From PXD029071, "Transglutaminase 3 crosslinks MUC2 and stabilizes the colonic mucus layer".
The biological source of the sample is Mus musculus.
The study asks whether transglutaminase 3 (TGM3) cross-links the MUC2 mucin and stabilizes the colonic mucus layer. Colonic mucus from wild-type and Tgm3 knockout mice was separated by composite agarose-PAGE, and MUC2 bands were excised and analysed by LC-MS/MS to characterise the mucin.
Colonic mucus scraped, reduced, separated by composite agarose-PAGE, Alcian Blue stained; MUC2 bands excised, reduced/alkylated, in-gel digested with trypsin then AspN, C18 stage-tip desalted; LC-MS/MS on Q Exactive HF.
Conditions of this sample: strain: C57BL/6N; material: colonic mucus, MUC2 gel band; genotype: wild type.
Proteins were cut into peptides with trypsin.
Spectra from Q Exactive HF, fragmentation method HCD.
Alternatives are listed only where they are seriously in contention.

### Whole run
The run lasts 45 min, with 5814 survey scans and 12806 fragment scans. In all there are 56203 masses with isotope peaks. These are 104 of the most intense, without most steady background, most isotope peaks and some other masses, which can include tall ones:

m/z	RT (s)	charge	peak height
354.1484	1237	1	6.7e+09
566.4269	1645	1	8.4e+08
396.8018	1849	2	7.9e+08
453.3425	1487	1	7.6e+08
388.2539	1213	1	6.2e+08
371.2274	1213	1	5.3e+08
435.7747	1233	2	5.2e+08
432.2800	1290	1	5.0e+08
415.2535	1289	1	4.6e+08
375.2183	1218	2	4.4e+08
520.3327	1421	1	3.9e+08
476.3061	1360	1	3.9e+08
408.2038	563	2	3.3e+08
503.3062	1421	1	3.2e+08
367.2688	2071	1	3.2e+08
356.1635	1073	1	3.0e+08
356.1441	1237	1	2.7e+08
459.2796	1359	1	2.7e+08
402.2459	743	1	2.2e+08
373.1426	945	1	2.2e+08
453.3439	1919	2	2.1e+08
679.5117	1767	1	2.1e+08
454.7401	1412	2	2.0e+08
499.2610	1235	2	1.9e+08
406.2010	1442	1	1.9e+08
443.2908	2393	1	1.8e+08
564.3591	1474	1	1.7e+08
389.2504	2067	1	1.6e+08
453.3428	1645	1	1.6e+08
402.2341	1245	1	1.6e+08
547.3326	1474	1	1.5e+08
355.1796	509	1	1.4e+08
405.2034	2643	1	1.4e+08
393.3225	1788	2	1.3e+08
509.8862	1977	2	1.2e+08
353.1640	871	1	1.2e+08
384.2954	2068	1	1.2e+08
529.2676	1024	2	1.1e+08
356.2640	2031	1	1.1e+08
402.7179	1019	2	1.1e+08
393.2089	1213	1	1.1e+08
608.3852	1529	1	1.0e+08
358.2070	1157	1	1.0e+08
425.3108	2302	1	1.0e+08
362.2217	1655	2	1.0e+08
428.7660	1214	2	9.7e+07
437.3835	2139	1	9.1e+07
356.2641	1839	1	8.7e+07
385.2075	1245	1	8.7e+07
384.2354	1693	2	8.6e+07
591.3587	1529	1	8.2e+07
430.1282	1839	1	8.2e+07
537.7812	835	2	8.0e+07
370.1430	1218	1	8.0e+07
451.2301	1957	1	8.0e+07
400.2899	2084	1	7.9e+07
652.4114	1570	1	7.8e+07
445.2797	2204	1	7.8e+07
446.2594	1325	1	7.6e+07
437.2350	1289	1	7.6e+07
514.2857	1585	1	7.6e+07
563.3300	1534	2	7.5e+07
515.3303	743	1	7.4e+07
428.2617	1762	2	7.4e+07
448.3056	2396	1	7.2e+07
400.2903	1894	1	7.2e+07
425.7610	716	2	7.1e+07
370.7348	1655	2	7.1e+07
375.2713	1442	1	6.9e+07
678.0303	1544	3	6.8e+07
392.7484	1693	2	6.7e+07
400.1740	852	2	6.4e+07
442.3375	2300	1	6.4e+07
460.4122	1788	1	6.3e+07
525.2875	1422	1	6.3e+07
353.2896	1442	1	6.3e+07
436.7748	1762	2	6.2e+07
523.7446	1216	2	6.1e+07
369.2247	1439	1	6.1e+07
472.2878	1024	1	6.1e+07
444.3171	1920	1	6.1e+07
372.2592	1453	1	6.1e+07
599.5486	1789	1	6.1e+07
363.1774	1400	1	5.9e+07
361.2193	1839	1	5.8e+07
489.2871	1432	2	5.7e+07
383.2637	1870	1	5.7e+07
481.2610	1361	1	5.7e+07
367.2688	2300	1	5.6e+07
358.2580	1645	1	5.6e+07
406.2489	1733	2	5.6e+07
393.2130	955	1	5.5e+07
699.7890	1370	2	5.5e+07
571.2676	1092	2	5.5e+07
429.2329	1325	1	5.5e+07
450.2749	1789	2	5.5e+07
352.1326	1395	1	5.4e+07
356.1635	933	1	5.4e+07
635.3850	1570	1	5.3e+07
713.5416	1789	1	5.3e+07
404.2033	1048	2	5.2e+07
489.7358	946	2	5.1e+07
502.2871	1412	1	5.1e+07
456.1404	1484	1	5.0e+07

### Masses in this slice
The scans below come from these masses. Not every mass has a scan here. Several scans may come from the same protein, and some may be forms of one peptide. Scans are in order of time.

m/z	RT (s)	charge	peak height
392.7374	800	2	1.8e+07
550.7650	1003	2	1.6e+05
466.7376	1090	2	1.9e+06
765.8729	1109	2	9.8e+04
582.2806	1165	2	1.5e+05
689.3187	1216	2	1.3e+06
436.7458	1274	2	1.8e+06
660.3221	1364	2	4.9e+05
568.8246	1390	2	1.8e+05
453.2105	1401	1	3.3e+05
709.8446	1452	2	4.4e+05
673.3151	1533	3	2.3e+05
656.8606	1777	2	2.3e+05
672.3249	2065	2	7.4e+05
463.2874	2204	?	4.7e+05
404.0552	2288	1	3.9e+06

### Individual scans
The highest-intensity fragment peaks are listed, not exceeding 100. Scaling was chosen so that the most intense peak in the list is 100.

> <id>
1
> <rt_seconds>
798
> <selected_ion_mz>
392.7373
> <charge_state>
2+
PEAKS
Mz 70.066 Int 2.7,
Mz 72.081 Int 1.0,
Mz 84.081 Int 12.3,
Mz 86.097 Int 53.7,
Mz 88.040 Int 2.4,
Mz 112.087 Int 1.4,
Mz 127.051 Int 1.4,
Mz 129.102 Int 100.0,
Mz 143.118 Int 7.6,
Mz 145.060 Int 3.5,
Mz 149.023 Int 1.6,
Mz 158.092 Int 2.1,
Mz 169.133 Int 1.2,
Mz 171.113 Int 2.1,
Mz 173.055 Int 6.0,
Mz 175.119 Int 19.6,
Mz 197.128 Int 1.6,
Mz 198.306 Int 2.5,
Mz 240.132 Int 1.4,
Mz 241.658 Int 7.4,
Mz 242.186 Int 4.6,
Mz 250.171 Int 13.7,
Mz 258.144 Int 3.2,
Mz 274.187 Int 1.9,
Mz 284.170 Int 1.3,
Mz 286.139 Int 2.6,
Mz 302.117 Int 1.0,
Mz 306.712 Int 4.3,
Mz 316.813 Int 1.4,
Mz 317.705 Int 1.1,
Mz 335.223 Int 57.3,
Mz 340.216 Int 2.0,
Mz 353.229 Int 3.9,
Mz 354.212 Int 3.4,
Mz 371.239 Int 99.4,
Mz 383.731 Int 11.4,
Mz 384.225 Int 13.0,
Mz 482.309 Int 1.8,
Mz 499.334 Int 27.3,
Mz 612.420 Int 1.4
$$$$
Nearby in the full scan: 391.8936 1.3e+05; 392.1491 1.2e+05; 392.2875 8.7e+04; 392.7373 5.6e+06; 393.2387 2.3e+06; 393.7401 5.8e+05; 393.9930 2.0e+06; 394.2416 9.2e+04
First choice: GDIKVPR (likely, 75%); GDIKPVR (unlikely, 10%)
Protein: AHNAK nucleoprotein (Ahnak, E9Q616), if the peptide is right
Explained peaks for the leading candidate: 371.239 y3 | 86.097 L/I immonium | 499.334 y4 | 175.119 y1 | 250.171 y4^2 | 384.225 precursor-17^2 | 84.081 K-17 immonium | 383.731 precursor-18^2 | 241.658 y4-17^2 | 173.055 b2 | 242.186 internal-IK | 306.712 y5^2 | 353.229 y3-18 | 145.060 a2 | 354.212 y3-17 | 258.144 a3 | 70.066 P immonium | 286.139 b3 | 88.040 D immonium | 158.092 y1-17 | 482.309 y4-17 | 197.128 internal-VP | 612.420 y5 | 112.087 R-17 immonium | 169.133 internal-VP-28 | 72.081 V immonium

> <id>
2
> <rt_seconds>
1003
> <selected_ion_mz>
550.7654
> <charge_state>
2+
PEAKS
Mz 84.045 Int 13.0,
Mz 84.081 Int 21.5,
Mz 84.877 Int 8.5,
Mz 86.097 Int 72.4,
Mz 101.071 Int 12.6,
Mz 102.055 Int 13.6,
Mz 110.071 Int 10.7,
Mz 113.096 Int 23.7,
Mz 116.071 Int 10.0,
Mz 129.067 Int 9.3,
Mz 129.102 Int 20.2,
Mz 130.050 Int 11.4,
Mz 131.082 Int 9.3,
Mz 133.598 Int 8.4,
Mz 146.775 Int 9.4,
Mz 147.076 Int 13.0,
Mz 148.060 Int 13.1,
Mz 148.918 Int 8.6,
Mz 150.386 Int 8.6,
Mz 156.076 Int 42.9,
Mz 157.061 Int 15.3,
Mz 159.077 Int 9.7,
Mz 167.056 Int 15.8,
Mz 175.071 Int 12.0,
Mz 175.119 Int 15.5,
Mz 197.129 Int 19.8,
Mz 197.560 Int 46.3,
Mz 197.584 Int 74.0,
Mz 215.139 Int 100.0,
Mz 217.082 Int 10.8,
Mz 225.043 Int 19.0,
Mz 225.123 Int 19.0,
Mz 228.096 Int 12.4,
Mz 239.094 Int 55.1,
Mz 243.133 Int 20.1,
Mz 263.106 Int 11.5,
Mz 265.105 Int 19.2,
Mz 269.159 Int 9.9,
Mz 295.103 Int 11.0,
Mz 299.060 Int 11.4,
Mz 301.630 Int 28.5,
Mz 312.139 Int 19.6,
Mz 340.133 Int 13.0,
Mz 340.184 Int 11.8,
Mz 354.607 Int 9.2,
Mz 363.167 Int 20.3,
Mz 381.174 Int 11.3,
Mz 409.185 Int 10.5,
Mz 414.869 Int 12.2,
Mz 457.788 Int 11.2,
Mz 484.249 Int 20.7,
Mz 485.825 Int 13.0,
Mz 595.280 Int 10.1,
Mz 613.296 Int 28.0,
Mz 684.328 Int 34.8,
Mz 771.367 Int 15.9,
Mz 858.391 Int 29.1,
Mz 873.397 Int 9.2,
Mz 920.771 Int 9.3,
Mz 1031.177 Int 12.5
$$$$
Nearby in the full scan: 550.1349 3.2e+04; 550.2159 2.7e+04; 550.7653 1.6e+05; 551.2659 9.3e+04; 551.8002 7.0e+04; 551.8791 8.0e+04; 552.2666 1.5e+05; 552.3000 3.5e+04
First choice: ELSSAESQLH (confident, 99%)
Protein: Myosin-14 (Myh14, Q6URW6)
Explained peaks: 215.139 a2 | 86.097 L/I immonium | 156.076 y1 | 684.328 y6 | 858.391 y8 | 613.296 y5 | 484.249 y4 | 243.133 b2 | 225.123 b2-18 | 771.367 y7 | 102.055 a1 | 84.045 E-18 immonium | 101.071 Q immonium | 110.071 H immonium | 595.280 y5-18 | 269.159 y2

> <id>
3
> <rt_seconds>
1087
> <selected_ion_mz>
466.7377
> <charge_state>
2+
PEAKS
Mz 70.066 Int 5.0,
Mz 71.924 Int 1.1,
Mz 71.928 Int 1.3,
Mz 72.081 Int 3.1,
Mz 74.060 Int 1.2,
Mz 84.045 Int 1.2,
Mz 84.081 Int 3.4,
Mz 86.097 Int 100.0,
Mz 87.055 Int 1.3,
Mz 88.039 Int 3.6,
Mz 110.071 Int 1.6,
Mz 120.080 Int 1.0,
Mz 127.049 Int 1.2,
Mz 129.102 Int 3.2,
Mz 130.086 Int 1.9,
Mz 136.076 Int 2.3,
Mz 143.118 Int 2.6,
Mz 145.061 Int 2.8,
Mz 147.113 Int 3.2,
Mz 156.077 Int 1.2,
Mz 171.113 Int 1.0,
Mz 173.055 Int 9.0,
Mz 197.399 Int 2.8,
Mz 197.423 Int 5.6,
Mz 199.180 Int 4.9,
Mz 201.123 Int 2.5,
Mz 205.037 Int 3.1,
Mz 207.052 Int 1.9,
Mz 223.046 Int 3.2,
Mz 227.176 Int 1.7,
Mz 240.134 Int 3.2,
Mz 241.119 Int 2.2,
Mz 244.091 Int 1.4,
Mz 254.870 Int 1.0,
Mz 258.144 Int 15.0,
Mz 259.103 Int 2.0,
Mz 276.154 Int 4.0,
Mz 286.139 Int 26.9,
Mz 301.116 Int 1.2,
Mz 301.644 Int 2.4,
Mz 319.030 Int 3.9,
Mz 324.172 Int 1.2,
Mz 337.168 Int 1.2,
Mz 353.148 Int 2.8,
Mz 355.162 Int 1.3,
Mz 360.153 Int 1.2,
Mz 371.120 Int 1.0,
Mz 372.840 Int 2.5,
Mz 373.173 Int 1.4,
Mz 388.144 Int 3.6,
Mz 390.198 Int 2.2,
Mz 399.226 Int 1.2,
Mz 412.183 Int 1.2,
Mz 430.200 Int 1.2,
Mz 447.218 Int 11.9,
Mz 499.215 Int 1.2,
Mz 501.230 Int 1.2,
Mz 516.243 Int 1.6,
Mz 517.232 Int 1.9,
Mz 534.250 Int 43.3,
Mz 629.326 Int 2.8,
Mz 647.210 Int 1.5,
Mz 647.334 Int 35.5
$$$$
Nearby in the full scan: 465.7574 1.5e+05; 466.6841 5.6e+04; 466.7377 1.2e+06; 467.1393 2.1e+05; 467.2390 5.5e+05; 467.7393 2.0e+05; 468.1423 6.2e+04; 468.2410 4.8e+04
First choice: DGLLSGNEK (confident, 99%)
Protein: Keratin, type I cytoskeletal 19 (Krt19, P19001) (or a close relative)
Explained peaks: 86.097 L/I immonium | 534.250 y5 | 647.334 y6 | 286.139 b3 | 258.144 a3 | 447.218 y4 | 173.055 b2 | 199.180 internal-LL-28 | 276.154 y2 | 88.039 a1 | 388.144 internal-SGNE | 84.081 K-17 immonium | 129.102 y1-18 | 147.113 y1 | 629.326 y6-18 | 145.061 a2 | 143.118 internal-GL-28 | 201.123 internal-LS | 390.198 y3 | 259.103 internal-SGN | 130.086 y1-17 | 227.176 internal-LL | 516.243 y5-18 | 244.091 internal-NE | 373.173 y3-17 | 87.055 N immonium | 324.172 y6^2 | 301.116 internal-GNE | 84.045 E-18 immonium | 399.226 b4 | 171.113 internal-GL

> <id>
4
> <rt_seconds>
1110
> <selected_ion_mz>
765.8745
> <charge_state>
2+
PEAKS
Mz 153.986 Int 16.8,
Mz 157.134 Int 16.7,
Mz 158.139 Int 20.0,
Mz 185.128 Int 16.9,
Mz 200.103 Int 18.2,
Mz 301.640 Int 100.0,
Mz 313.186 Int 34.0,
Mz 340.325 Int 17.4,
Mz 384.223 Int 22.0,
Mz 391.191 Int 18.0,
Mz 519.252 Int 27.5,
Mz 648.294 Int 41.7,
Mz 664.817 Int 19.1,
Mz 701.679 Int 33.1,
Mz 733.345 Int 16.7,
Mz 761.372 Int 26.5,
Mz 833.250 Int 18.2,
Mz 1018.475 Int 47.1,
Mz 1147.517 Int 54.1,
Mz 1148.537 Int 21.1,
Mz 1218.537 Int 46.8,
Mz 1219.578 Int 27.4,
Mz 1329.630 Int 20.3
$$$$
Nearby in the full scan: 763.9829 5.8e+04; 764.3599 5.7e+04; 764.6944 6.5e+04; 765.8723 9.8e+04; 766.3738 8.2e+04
First choice: LAQAEEQLEQESR (confident, 99%)
Protein: Myosin-14 (Myh14, Q6URW6)
Explained peaks: 1147.517 y9 | 1018.475 y8 | 648.294 y5 | 313.186 b3 | 519.252 y4 | 761.372 y6 | 384.223 b4 | 200.103 internal-AQ | 391.191 y3 | 185.128 b2 | 157.134 a2

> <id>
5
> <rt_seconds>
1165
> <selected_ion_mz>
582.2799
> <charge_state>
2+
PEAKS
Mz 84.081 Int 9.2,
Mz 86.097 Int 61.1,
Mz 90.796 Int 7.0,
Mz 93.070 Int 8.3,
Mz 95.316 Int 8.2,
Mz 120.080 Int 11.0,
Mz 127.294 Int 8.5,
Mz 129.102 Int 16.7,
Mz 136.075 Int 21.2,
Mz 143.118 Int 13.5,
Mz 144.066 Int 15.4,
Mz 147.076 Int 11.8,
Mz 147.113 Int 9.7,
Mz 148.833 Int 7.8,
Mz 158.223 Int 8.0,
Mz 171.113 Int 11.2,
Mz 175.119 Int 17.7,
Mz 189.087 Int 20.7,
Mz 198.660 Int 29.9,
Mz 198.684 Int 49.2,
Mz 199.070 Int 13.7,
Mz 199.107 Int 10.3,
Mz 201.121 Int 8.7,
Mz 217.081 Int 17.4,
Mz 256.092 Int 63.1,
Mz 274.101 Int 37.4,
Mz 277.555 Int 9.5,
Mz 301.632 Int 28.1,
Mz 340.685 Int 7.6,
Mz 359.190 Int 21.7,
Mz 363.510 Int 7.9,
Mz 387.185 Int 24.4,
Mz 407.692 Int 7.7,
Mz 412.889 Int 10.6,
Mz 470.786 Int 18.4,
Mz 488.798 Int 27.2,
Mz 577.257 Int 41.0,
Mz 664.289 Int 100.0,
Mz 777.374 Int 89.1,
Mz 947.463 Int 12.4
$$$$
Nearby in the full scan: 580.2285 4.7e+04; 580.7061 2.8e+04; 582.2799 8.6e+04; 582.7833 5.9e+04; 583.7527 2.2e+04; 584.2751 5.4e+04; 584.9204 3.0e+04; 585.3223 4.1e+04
First choice: DTGLLSGSEER (confident, 99%)
Protein: Cytoplasmic dynein 1 heavy chain 1 (Dync1h1, Q9JHU4)
Explained peaks: 664.289 y6 | 777.374 y7 | 256.092 b3-18 | 86.097 L/I immonium | 577.257 y5 | 274.101 b3 | 387.185 b4 | 359.190 a4 | 189.087 a2 | 175.119 y1 | 217.081 b2 | 199.070 b2-18 | 143.118 internal-GL-28 | 171.113 internal-GL | 201.121 internal-LS

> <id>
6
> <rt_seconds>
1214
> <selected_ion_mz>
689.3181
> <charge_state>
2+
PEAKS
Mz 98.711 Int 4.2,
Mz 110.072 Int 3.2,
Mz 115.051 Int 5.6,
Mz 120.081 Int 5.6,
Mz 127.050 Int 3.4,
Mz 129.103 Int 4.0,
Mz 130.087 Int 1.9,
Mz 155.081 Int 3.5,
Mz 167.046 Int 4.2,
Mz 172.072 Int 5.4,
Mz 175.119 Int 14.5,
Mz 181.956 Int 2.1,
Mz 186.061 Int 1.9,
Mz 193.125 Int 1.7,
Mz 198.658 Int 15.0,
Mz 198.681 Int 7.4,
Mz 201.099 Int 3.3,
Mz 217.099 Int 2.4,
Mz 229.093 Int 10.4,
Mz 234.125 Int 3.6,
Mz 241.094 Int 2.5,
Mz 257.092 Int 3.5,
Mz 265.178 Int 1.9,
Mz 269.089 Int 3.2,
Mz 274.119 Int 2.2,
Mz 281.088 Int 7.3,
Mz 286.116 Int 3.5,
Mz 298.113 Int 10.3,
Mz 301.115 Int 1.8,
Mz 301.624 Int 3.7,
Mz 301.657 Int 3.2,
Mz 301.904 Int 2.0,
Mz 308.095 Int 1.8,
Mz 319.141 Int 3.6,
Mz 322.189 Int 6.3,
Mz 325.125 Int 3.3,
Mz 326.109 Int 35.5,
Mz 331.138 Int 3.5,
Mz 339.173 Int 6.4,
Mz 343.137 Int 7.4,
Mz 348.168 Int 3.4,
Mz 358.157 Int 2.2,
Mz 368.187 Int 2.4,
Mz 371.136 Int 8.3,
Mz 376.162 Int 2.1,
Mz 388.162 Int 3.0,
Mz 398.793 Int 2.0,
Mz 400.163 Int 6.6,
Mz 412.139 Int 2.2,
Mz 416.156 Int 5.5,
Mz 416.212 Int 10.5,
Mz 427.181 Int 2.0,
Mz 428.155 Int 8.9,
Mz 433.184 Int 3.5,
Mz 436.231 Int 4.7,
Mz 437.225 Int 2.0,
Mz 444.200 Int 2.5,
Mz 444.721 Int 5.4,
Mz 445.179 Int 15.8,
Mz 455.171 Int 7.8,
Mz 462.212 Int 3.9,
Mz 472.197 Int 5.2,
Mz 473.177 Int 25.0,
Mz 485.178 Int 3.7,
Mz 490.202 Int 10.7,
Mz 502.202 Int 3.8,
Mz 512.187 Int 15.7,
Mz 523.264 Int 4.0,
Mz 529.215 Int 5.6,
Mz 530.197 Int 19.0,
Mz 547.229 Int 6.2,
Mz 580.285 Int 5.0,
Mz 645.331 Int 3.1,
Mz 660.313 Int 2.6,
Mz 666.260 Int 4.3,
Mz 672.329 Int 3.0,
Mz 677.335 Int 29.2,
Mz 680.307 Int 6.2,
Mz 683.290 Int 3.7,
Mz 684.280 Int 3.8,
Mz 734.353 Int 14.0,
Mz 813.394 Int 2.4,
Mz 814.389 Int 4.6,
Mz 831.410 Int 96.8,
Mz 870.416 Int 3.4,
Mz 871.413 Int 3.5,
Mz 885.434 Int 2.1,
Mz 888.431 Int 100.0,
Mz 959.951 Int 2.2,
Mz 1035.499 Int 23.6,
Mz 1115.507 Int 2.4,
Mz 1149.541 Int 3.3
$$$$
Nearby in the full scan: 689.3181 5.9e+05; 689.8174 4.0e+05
First choice: GGGGNFGPGPGSNFR (confident, 99%)
Protein: Heterogeneous nuclear ribonucleoproteins A2/B1 (Hnrnpa2b1, O88569)
Explained peaks: 888.431 y9 | 831.410 y8 | 326.109 b5-17 | 677.335 y6 | 473.177 b6-17 | 1035.499 y10 | 530.197 b7-17 | 175.119 y1 | 734.353 y7 | 490.202 b6 | 416.212 y8^2 | 229.093 b4 | 343.137 b5 | 322.189 y2 | 680.307 precursor-18^2 | 547.229 b7 | 529.215 b7-18 | 115.051 b2 | 120.081 F immonium | 172.072 b3 | 444.721 y9^2 | 472.197 b6-18 | 580.285 y5 | 436.231 y3 | 814.389 y8-17 | 523.264 y4 | 462.212 a6 | 684.280 b9-17 | 683.290 b9-18 | 319.141 internal-GNF | 871.413 y9-17 | 286.116 internal-GGGN | 155.081 internal-GP | 870.416 y9-18 | 1149.541 y11 | 325.125 b5-18 | 201.099 a4 | 660.313 y6-17 | 813.394 y8-18 | 376.162 internal-GGNF

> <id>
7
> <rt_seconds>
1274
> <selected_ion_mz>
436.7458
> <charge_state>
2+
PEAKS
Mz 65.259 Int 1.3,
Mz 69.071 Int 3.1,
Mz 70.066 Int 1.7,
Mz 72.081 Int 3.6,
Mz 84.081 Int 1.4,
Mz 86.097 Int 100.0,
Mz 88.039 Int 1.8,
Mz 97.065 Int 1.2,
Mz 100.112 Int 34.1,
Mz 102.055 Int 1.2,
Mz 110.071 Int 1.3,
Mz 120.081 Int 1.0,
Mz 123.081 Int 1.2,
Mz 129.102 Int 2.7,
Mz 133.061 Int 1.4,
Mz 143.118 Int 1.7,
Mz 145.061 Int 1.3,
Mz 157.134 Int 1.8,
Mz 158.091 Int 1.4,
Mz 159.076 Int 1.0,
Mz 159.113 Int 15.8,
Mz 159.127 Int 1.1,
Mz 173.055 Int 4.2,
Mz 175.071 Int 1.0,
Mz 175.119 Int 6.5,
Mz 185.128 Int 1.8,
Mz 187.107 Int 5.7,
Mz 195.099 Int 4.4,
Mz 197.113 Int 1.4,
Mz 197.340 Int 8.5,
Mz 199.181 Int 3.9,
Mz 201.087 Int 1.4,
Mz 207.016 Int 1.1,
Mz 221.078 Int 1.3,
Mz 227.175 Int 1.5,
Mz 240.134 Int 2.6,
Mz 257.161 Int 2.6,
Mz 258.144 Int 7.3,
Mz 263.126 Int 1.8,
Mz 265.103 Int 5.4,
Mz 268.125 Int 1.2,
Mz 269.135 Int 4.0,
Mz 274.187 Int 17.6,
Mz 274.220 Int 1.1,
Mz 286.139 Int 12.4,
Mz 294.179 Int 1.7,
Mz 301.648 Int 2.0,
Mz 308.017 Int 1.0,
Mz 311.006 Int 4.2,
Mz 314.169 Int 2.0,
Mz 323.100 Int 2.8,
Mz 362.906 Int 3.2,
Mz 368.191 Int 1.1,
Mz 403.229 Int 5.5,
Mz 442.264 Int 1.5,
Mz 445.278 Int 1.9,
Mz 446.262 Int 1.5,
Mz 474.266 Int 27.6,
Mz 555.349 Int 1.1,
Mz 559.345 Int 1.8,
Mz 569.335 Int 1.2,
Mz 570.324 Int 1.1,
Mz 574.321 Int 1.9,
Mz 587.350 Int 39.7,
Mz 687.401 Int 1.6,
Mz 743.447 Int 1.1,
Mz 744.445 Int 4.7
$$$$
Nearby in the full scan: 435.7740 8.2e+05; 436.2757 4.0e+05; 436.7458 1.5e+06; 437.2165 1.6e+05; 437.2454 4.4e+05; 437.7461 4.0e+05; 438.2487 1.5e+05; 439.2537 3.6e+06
First choice: DGIIAEVR (confident, 99%)
Protein: Keratin, type II cytoskeletal 8 (Krt8, P11679) (or a close relative)
Explained peaks: 86.097 L/I immonium | 587.350 y5 | 474.266 y4 | 274.187 y2 | 286.139 b3 | 258.144 a3 | 175.119 y1 | 403.229 y3 | 173.055 b2 | 199.181 internal-II-28 | 72.081 V immonium | 257.161 y2-17 | 314.169 internal-IAE | 88.039 a1 | 185.128 internal-IA | 157.134 internal-IA-28 | 294.179 y5^2 | 227.175 internal-II | 201.087 internal-AE | 158.091 y1-17 | 145.061 a2 | 102.055 E immonium | 569.335 y5-18 | 570.324 y5-17

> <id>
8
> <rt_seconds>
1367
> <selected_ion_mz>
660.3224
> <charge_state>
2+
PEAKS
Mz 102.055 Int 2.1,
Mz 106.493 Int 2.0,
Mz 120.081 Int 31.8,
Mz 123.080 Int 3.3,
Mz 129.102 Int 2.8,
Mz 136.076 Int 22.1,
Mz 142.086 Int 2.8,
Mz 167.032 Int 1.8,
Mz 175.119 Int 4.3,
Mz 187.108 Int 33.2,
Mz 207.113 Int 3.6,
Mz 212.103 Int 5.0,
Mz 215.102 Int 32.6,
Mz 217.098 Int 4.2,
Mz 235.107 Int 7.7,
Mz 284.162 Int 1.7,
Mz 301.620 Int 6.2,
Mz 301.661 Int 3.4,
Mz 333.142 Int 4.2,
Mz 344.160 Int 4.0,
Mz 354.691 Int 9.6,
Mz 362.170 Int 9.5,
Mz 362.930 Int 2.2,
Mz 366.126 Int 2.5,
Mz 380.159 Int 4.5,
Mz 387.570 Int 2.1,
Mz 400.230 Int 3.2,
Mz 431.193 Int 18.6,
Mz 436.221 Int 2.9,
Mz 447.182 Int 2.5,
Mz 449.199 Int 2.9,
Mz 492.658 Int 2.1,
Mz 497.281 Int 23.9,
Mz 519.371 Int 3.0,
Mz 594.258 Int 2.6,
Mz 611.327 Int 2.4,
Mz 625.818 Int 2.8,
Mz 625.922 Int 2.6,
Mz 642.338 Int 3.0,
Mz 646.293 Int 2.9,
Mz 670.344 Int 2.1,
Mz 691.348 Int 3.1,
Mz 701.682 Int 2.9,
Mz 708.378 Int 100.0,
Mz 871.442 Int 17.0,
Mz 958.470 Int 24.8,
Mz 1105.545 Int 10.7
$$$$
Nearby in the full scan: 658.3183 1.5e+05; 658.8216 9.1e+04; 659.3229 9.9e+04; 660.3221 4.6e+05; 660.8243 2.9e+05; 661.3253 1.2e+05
First choice: DVFSYPNPPQR (confident, 99%)
Protein: Mucin-4 (Muc4, Q8JZM8)
Explained peaks: 708.378 y6 | 187.108 a2 | 215.102 b2 | 120.081 F immonium | 958.470 y8 | 497.281 y4 | 136.076 Y immonium | 431.193 b4-18 | 871.442 y7 | 1105.545 y9 | 354.691 y6^2 | 362.170 b3 | 235.107 internal-FS | 212.103 internal-PN | 175.119 y1 | 217.098 internal-FS-18 | 344.160 b3-18 | 207.113 internal-FS-28 | 400.230 y3 | 691.348 y6-17 | 449.199 b4 | 436.221 y7^2 | 594.258 b5-18 | 611.327 y5

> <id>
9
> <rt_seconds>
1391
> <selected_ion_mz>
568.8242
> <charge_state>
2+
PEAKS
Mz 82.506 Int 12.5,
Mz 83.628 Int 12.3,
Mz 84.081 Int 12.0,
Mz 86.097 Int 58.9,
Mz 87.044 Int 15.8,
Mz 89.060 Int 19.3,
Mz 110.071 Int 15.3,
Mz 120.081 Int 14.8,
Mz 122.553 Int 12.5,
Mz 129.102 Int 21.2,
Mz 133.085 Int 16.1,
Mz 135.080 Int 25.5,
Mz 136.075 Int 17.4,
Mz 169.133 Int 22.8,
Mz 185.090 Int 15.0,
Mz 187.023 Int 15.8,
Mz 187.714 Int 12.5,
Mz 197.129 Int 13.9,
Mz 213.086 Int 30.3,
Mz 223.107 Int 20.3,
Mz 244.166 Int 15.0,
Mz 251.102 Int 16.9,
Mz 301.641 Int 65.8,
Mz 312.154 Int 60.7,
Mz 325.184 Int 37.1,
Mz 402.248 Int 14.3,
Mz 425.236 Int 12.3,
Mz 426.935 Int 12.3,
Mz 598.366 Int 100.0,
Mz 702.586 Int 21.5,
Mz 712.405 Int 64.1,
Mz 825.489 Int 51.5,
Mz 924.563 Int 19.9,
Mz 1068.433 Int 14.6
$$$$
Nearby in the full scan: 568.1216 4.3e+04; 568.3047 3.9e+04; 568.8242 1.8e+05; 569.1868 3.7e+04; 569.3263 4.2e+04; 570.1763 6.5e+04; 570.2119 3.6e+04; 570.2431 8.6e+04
First choice: DPVLNPVLNR (confident, 99%)
Protein: Cytoplasmic dynein 1 heavy chain 1 (Dync1h1, Q9JHU4)
Explained peaks: 598.366 y5 | 712.405 y6 | 312.154 b3 | 86.097 L/I immonium | 825.489 y7 | 325.184 internal-LNP | 213.086 b2 | 169.133 internal-PV-28 | 924.563 y8 | 185.090 a2 | 402.248 y3 | 197.129 internal-PV | 425.236 b4

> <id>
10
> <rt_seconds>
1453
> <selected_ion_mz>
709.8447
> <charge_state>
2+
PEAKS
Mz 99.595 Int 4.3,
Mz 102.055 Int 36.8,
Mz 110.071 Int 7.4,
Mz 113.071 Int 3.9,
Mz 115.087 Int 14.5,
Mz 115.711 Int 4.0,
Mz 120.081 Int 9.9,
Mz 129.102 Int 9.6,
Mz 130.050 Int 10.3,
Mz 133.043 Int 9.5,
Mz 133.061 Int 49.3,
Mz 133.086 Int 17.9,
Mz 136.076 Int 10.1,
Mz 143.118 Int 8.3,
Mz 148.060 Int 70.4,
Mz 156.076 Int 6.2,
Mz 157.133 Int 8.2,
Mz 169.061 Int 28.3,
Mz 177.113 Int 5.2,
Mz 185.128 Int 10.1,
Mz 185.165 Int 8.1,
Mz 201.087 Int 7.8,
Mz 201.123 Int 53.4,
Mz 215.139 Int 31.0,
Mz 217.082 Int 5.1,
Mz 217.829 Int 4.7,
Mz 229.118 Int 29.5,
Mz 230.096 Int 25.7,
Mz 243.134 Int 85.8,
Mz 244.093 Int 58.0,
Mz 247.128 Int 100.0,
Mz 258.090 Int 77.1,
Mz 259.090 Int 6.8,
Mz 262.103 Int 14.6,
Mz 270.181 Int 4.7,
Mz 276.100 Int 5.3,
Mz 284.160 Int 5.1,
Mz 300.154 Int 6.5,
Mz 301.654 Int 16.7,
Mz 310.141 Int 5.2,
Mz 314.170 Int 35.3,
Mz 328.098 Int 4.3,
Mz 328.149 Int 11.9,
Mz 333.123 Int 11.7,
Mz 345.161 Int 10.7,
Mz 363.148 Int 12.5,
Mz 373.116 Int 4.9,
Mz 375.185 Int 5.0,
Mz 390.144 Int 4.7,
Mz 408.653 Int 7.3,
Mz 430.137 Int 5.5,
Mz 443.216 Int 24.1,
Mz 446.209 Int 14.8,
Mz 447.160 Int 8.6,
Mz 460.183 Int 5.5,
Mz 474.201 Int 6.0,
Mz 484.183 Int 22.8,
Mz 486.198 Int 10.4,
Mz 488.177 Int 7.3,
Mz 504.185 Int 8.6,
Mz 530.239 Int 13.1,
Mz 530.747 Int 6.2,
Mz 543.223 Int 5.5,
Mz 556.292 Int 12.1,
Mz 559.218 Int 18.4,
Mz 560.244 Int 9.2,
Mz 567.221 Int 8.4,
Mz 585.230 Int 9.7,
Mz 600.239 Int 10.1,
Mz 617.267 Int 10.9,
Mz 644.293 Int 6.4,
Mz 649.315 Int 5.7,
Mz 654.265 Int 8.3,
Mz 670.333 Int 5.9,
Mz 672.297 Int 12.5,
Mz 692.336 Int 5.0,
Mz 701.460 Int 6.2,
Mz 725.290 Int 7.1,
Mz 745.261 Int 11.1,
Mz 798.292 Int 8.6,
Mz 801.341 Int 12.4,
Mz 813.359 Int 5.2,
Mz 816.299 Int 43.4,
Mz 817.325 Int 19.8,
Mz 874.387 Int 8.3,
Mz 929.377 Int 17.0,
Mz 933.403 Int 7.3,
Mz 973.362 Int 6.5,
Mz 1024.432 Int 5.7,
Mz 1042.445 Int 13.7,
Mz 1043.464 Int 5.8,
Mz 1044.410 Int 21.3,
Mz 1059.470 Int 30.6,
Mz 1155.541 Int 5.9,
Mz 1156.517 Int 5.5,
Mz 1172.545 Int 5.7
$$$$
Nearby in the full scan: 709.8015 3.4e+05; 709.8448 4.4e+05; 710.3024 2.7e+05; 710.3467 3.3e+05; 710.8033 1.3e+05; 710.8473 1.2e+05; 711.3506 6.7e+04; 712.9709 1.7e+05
First choice: LEAELGNM[Oxidation]QGLVE (confident, 99%)
Protein: Keratin, type II cytoskeletal 8 (Krt8, P11679) (or a close relative)
Explained peaks: 247.128 y2 | 243.134 b2 | 148.060 y1 | 102.055 E immonium | 314.170 b3 | 215.139 a2 | 1059.470 b10 | 229.118 y2-18 | 443.216 b4 | 446.209 internal-M[Oxidation]QGL | 1042.445 b10-17 | 556.292 b5 | 333.123 internal-M[Oxidation]QG | 130.050 y1-18 | 874.387 b8 | 300.154 internal-ELG | 1155.541 b11-17 | 1172.545 b11 | 692.336 y6 | 390.144 internal-NM[Oxidation]Q | 270.181 internal-GLV

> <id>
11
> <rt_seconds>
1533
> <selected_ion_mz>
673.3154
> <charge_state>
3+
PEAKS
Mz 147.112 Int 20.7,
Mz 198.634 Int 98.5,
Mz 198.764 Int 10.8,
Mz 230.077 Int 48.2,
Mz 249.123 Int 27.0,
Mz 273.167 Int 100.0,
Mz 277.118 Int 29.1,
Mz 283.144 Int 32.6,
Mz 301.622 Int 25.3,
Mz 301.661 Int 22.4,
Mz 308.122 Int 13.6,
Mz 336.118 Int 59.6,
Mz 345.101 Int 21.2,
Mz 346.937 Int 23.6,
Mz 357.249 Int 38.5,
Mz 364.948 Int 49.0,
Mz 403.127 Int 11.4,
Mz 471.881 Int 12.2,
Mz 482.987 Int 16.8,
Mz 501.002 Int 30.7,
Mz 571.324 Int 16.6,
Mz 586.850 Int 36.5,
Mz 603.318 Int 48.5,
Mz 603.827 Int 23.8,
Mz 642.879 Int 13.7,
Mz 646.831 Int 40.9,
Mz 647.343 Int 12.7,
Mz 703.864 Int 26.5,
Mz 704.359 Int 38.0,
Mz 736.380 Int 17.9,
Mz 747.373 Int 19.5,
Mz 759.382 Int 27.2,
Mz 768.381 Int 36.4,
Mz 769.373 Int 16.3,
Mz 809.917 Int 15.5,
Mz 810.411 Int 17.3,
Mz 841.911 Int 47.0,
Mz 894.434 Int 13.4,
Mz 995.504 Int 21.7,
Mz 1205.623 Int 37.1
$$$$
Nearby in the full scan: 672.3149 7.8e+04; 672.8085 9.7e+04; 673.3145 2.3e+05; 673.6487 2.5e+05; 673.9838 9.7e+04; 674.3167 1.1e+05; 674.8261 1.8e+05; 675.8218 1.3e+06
First choice: DGYFENSPLTFRPAM[Oxidation]EK (confident, 98%)
Protein: Mucin-4 (Muc4, Q8JZM8)
Explained peaks: 336.118 b3 | 603.318 y10^2 | 841.911 y14^2 | 646.831 y11^2 | 704.359 y12^2 13C | 1205.623 y10 | 768.381 y13^2 | 759.382 y13-18^2 | 703.864 y12^2 | 995.504 y8 | 147.112 y1 | 747.373 y6 | 736.380 y13-64^2 | 571.324 y10-64^2 | 809.917 y14-64^2 | 308.122 a3 | 894.434 y7

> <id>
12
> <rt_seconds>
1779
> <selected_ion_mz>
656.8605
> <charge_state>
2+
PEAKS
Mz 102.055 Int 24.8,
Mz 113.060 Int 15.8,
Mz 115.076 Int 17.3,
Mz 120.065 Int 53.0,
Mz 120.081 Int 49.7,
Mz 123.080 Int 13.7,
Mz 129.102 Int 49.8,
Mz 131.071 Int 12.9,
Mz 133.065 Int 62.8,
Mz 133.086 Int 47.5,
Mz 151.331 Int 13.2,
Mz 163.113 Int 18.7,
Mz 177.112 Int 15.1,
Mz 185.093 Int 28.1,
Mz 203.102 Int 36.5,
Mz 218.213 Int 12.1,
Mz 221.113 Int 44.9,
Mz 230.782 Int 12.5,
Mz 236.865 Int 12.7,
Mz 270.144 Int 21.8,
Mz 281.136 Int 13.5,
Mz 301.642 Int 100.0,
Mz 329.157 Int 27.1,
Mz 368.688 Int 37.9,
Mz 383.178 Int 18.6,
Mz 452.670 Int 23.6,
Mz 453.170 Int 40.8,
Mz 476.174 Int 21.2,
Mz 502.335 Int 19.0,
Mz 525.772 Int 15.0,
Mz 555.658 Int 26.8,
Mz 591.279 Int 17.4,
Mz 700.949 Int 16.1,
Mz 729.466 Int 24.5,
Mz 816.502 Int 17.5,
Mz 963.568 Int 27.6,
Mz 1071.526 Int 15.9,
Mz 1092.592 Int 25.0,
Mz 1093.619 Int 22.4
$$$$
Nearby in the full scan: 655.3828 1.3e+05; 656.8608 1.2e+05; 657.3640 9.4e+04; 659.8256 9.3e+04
First choice: KLFIGGLSFETT (confident, 99%)
Protein: Heterogeneous nuclear ribonucleoproteins A2/B1 (Hnrnpa2b1, O88569) (or a close relative)
Explained peaks: 120.065 y1 | 120.081 F immonium | 221.113 y2 | 203.102 y2-18 | 963.568 b9 | 1092.592 b10 | 102.055 y1-18 | 729.466 b7 | 502.335 b4 | 816.502 b8 | 1071.526 y10

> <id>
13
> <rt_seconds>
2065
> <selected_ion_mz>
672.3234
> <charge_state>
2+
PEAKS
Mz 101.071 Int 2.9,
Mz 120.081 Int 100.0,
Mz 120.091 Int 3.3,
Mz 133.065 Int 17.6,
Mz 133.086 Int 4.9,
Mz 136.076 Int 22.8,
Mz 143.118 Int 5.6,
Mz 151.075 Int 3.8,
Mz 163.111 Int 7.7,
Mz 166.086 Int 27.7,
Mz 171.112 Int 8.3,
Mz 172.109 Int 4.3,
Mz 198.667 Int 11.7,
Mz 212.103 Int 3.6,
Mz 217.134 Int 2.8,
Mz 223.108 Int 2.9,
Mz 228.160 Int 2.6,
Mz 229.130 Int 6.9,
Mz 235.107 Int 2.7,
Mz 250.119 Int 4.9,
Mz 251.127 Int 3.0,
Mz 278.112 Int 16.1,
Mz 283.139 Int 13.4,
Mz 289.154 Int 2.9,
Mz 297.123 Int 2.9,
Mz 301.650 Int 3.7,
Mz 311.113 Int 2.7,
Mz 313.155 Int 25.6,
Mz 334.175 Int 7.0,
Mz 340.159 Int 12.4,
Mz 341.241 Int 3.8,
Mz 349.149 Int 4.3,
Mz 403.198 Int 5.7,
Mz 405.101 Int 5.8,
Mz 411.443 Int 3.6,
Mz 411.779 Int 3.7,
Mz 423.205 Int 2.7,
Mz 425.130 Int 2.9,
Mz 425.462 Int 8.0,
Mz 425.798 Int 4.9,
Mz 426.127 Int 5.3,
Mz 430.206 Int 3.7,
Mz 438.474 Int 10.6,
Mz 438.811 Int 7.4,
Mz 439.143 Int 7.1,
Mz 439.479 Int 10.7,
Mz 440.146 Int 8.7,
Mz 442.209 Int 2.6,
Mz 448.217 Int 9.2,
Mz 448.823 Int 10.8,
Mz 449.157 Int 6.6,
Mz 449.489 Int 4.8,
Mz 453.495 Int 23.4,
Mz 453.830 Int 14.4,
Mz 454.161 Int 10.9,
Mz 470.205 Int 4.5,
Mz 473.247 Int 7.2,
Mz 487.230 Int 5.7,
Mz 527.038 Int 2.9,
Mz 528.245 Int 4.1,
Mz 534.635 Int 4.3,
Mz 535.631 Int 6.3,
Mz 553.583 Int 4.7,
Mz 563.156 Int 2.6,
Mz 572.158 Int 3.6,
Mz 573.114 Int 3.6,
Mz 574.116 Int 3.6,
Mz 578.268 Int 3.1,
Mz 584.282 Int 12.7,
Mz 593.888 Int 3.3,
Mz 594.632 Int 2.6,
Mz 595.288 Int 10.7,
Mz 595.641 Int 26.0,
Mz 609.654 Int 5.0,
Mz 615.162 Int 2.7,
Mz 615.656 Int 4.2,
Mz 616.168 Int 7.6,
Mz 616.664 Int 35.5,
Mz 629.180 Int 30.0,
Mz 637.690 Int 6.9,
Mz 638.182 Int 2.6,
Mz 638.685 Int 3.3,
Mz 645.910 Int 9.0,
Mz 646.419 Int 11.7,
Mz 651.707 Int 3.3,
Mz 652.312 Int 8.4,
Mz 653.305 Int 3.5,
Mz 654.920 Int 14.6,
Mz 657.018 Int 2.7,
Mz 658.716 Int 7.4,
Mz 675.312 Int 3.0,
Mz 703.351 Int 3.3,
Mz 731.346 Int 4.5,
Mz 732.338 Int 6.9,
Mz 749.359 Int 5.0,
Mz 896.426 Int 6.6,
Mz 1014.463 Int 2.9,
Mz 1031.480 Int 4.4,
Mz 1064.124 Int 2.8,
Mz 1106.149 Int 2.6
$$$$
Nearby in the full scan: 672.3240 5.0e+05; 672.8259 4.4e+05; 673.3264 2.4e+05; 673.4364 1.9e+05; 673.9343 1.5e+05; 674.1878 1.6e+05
First choice: VAYNPFGPGQFF (confident, 99%)
Protein: Galectin-4 (Lgals4, Q8K419) (or a close relative)
Explained peaks: 120.081 F immonium | 166.086 y1 | 313.155 y2 | 136.076 Y immonium | 283.139 internal-PGQ | 584.282 internal-PFGPGQ | 340.159 internal-GPGQ | 595.288 y5 | 448.217 b4 | 652.312 y6 | 171.112 b2 | 334.175 b3 | 732.338 b7-17 | 896.426 y8 | 143.118 a2 | 749.359 b7 | 731.346 b7-18 | 1031.480 b10 | 349.149 internal-AYN | 528.245 b5-17 | 430.206 b4-18 | 212.103 internal-GPG | 675.312 b6-17 | 101.071 Q immonium | 1014.463 b10-17 | 423.205 y3-18

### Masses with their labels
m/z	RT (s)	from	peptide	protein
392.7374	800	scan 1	GDIKVPR (uncertain)	Ahnak, if the peptide is right
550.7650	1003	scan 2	ELSSAESQLH	Myh14
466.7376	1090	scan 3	DGLLSGNEK	Krt19 (or a close relative)
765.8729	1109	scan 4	LAQAEEQLEQESR	Myh14
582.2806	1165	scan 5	DTGLLSGSEER	Dync1h1
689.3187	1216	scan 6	GGGGNFGPGPGSNFR	Hnrnpa2b1
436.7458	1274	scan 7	DGIIAEVR	Krt8 (or a close relative)
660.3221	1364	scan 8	DVFSYPNPPQR	Muc4
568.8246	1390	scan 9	DPVLNPVLNR	Dync1h1
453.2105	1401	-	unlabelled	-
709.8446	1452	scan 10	LEAELGNM[Oxidation]QGLVE	Krt8 (or a close relative)
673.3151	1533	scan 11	DGYFENSPLTFRPAM[Oxidation]EK	Muc4
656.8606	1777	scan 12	KLFIGGLSFETT	Hnrnpa2b1 (or a close relative)
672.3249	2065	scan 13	VAYNPFGPGQFF	Lgals4 (or a close relative)
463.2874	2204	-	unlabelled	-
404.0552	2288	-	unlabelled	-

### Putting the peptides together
- Scans 2 and 4: 2 peptides of Myosin-14 (Myh14, Q6URW6). These scans cover residues 1330-1339 and 1844-1856 of its 2000 residues.
- Scans 5 and 9: 2 peptides of Cytoplasmic dynein 1 heavy chain 1 (Dync1h1, Q9JHU4). These scans cover residues 1306-1316 and 3640-3649 of its 4644 residues.
- Scans 6 and 12: 2 peptides of Heterogeneous nuclear ribonucleoproteins A2/B1 (Hnrnpa2b1, O88569). These scans cover residues 22-33 and 214-228 of its 353 residues. 1 of the peptides could also come from a close relative.
- Scans 7 and 10: 2 peptides of Keratin, type II cytoskeletal 8 (Krt8, P11679). These scans cover residues 167-179 and 263-270 of its 490 residues. 1 of the peptides could also come from a close relative.
- Scans 8 and 11: 2 peptides of Mucin-4 (Muc4, Q8JZM8). These scans cover residues 2435-2445 and 2573-2589 of its 3470 residues.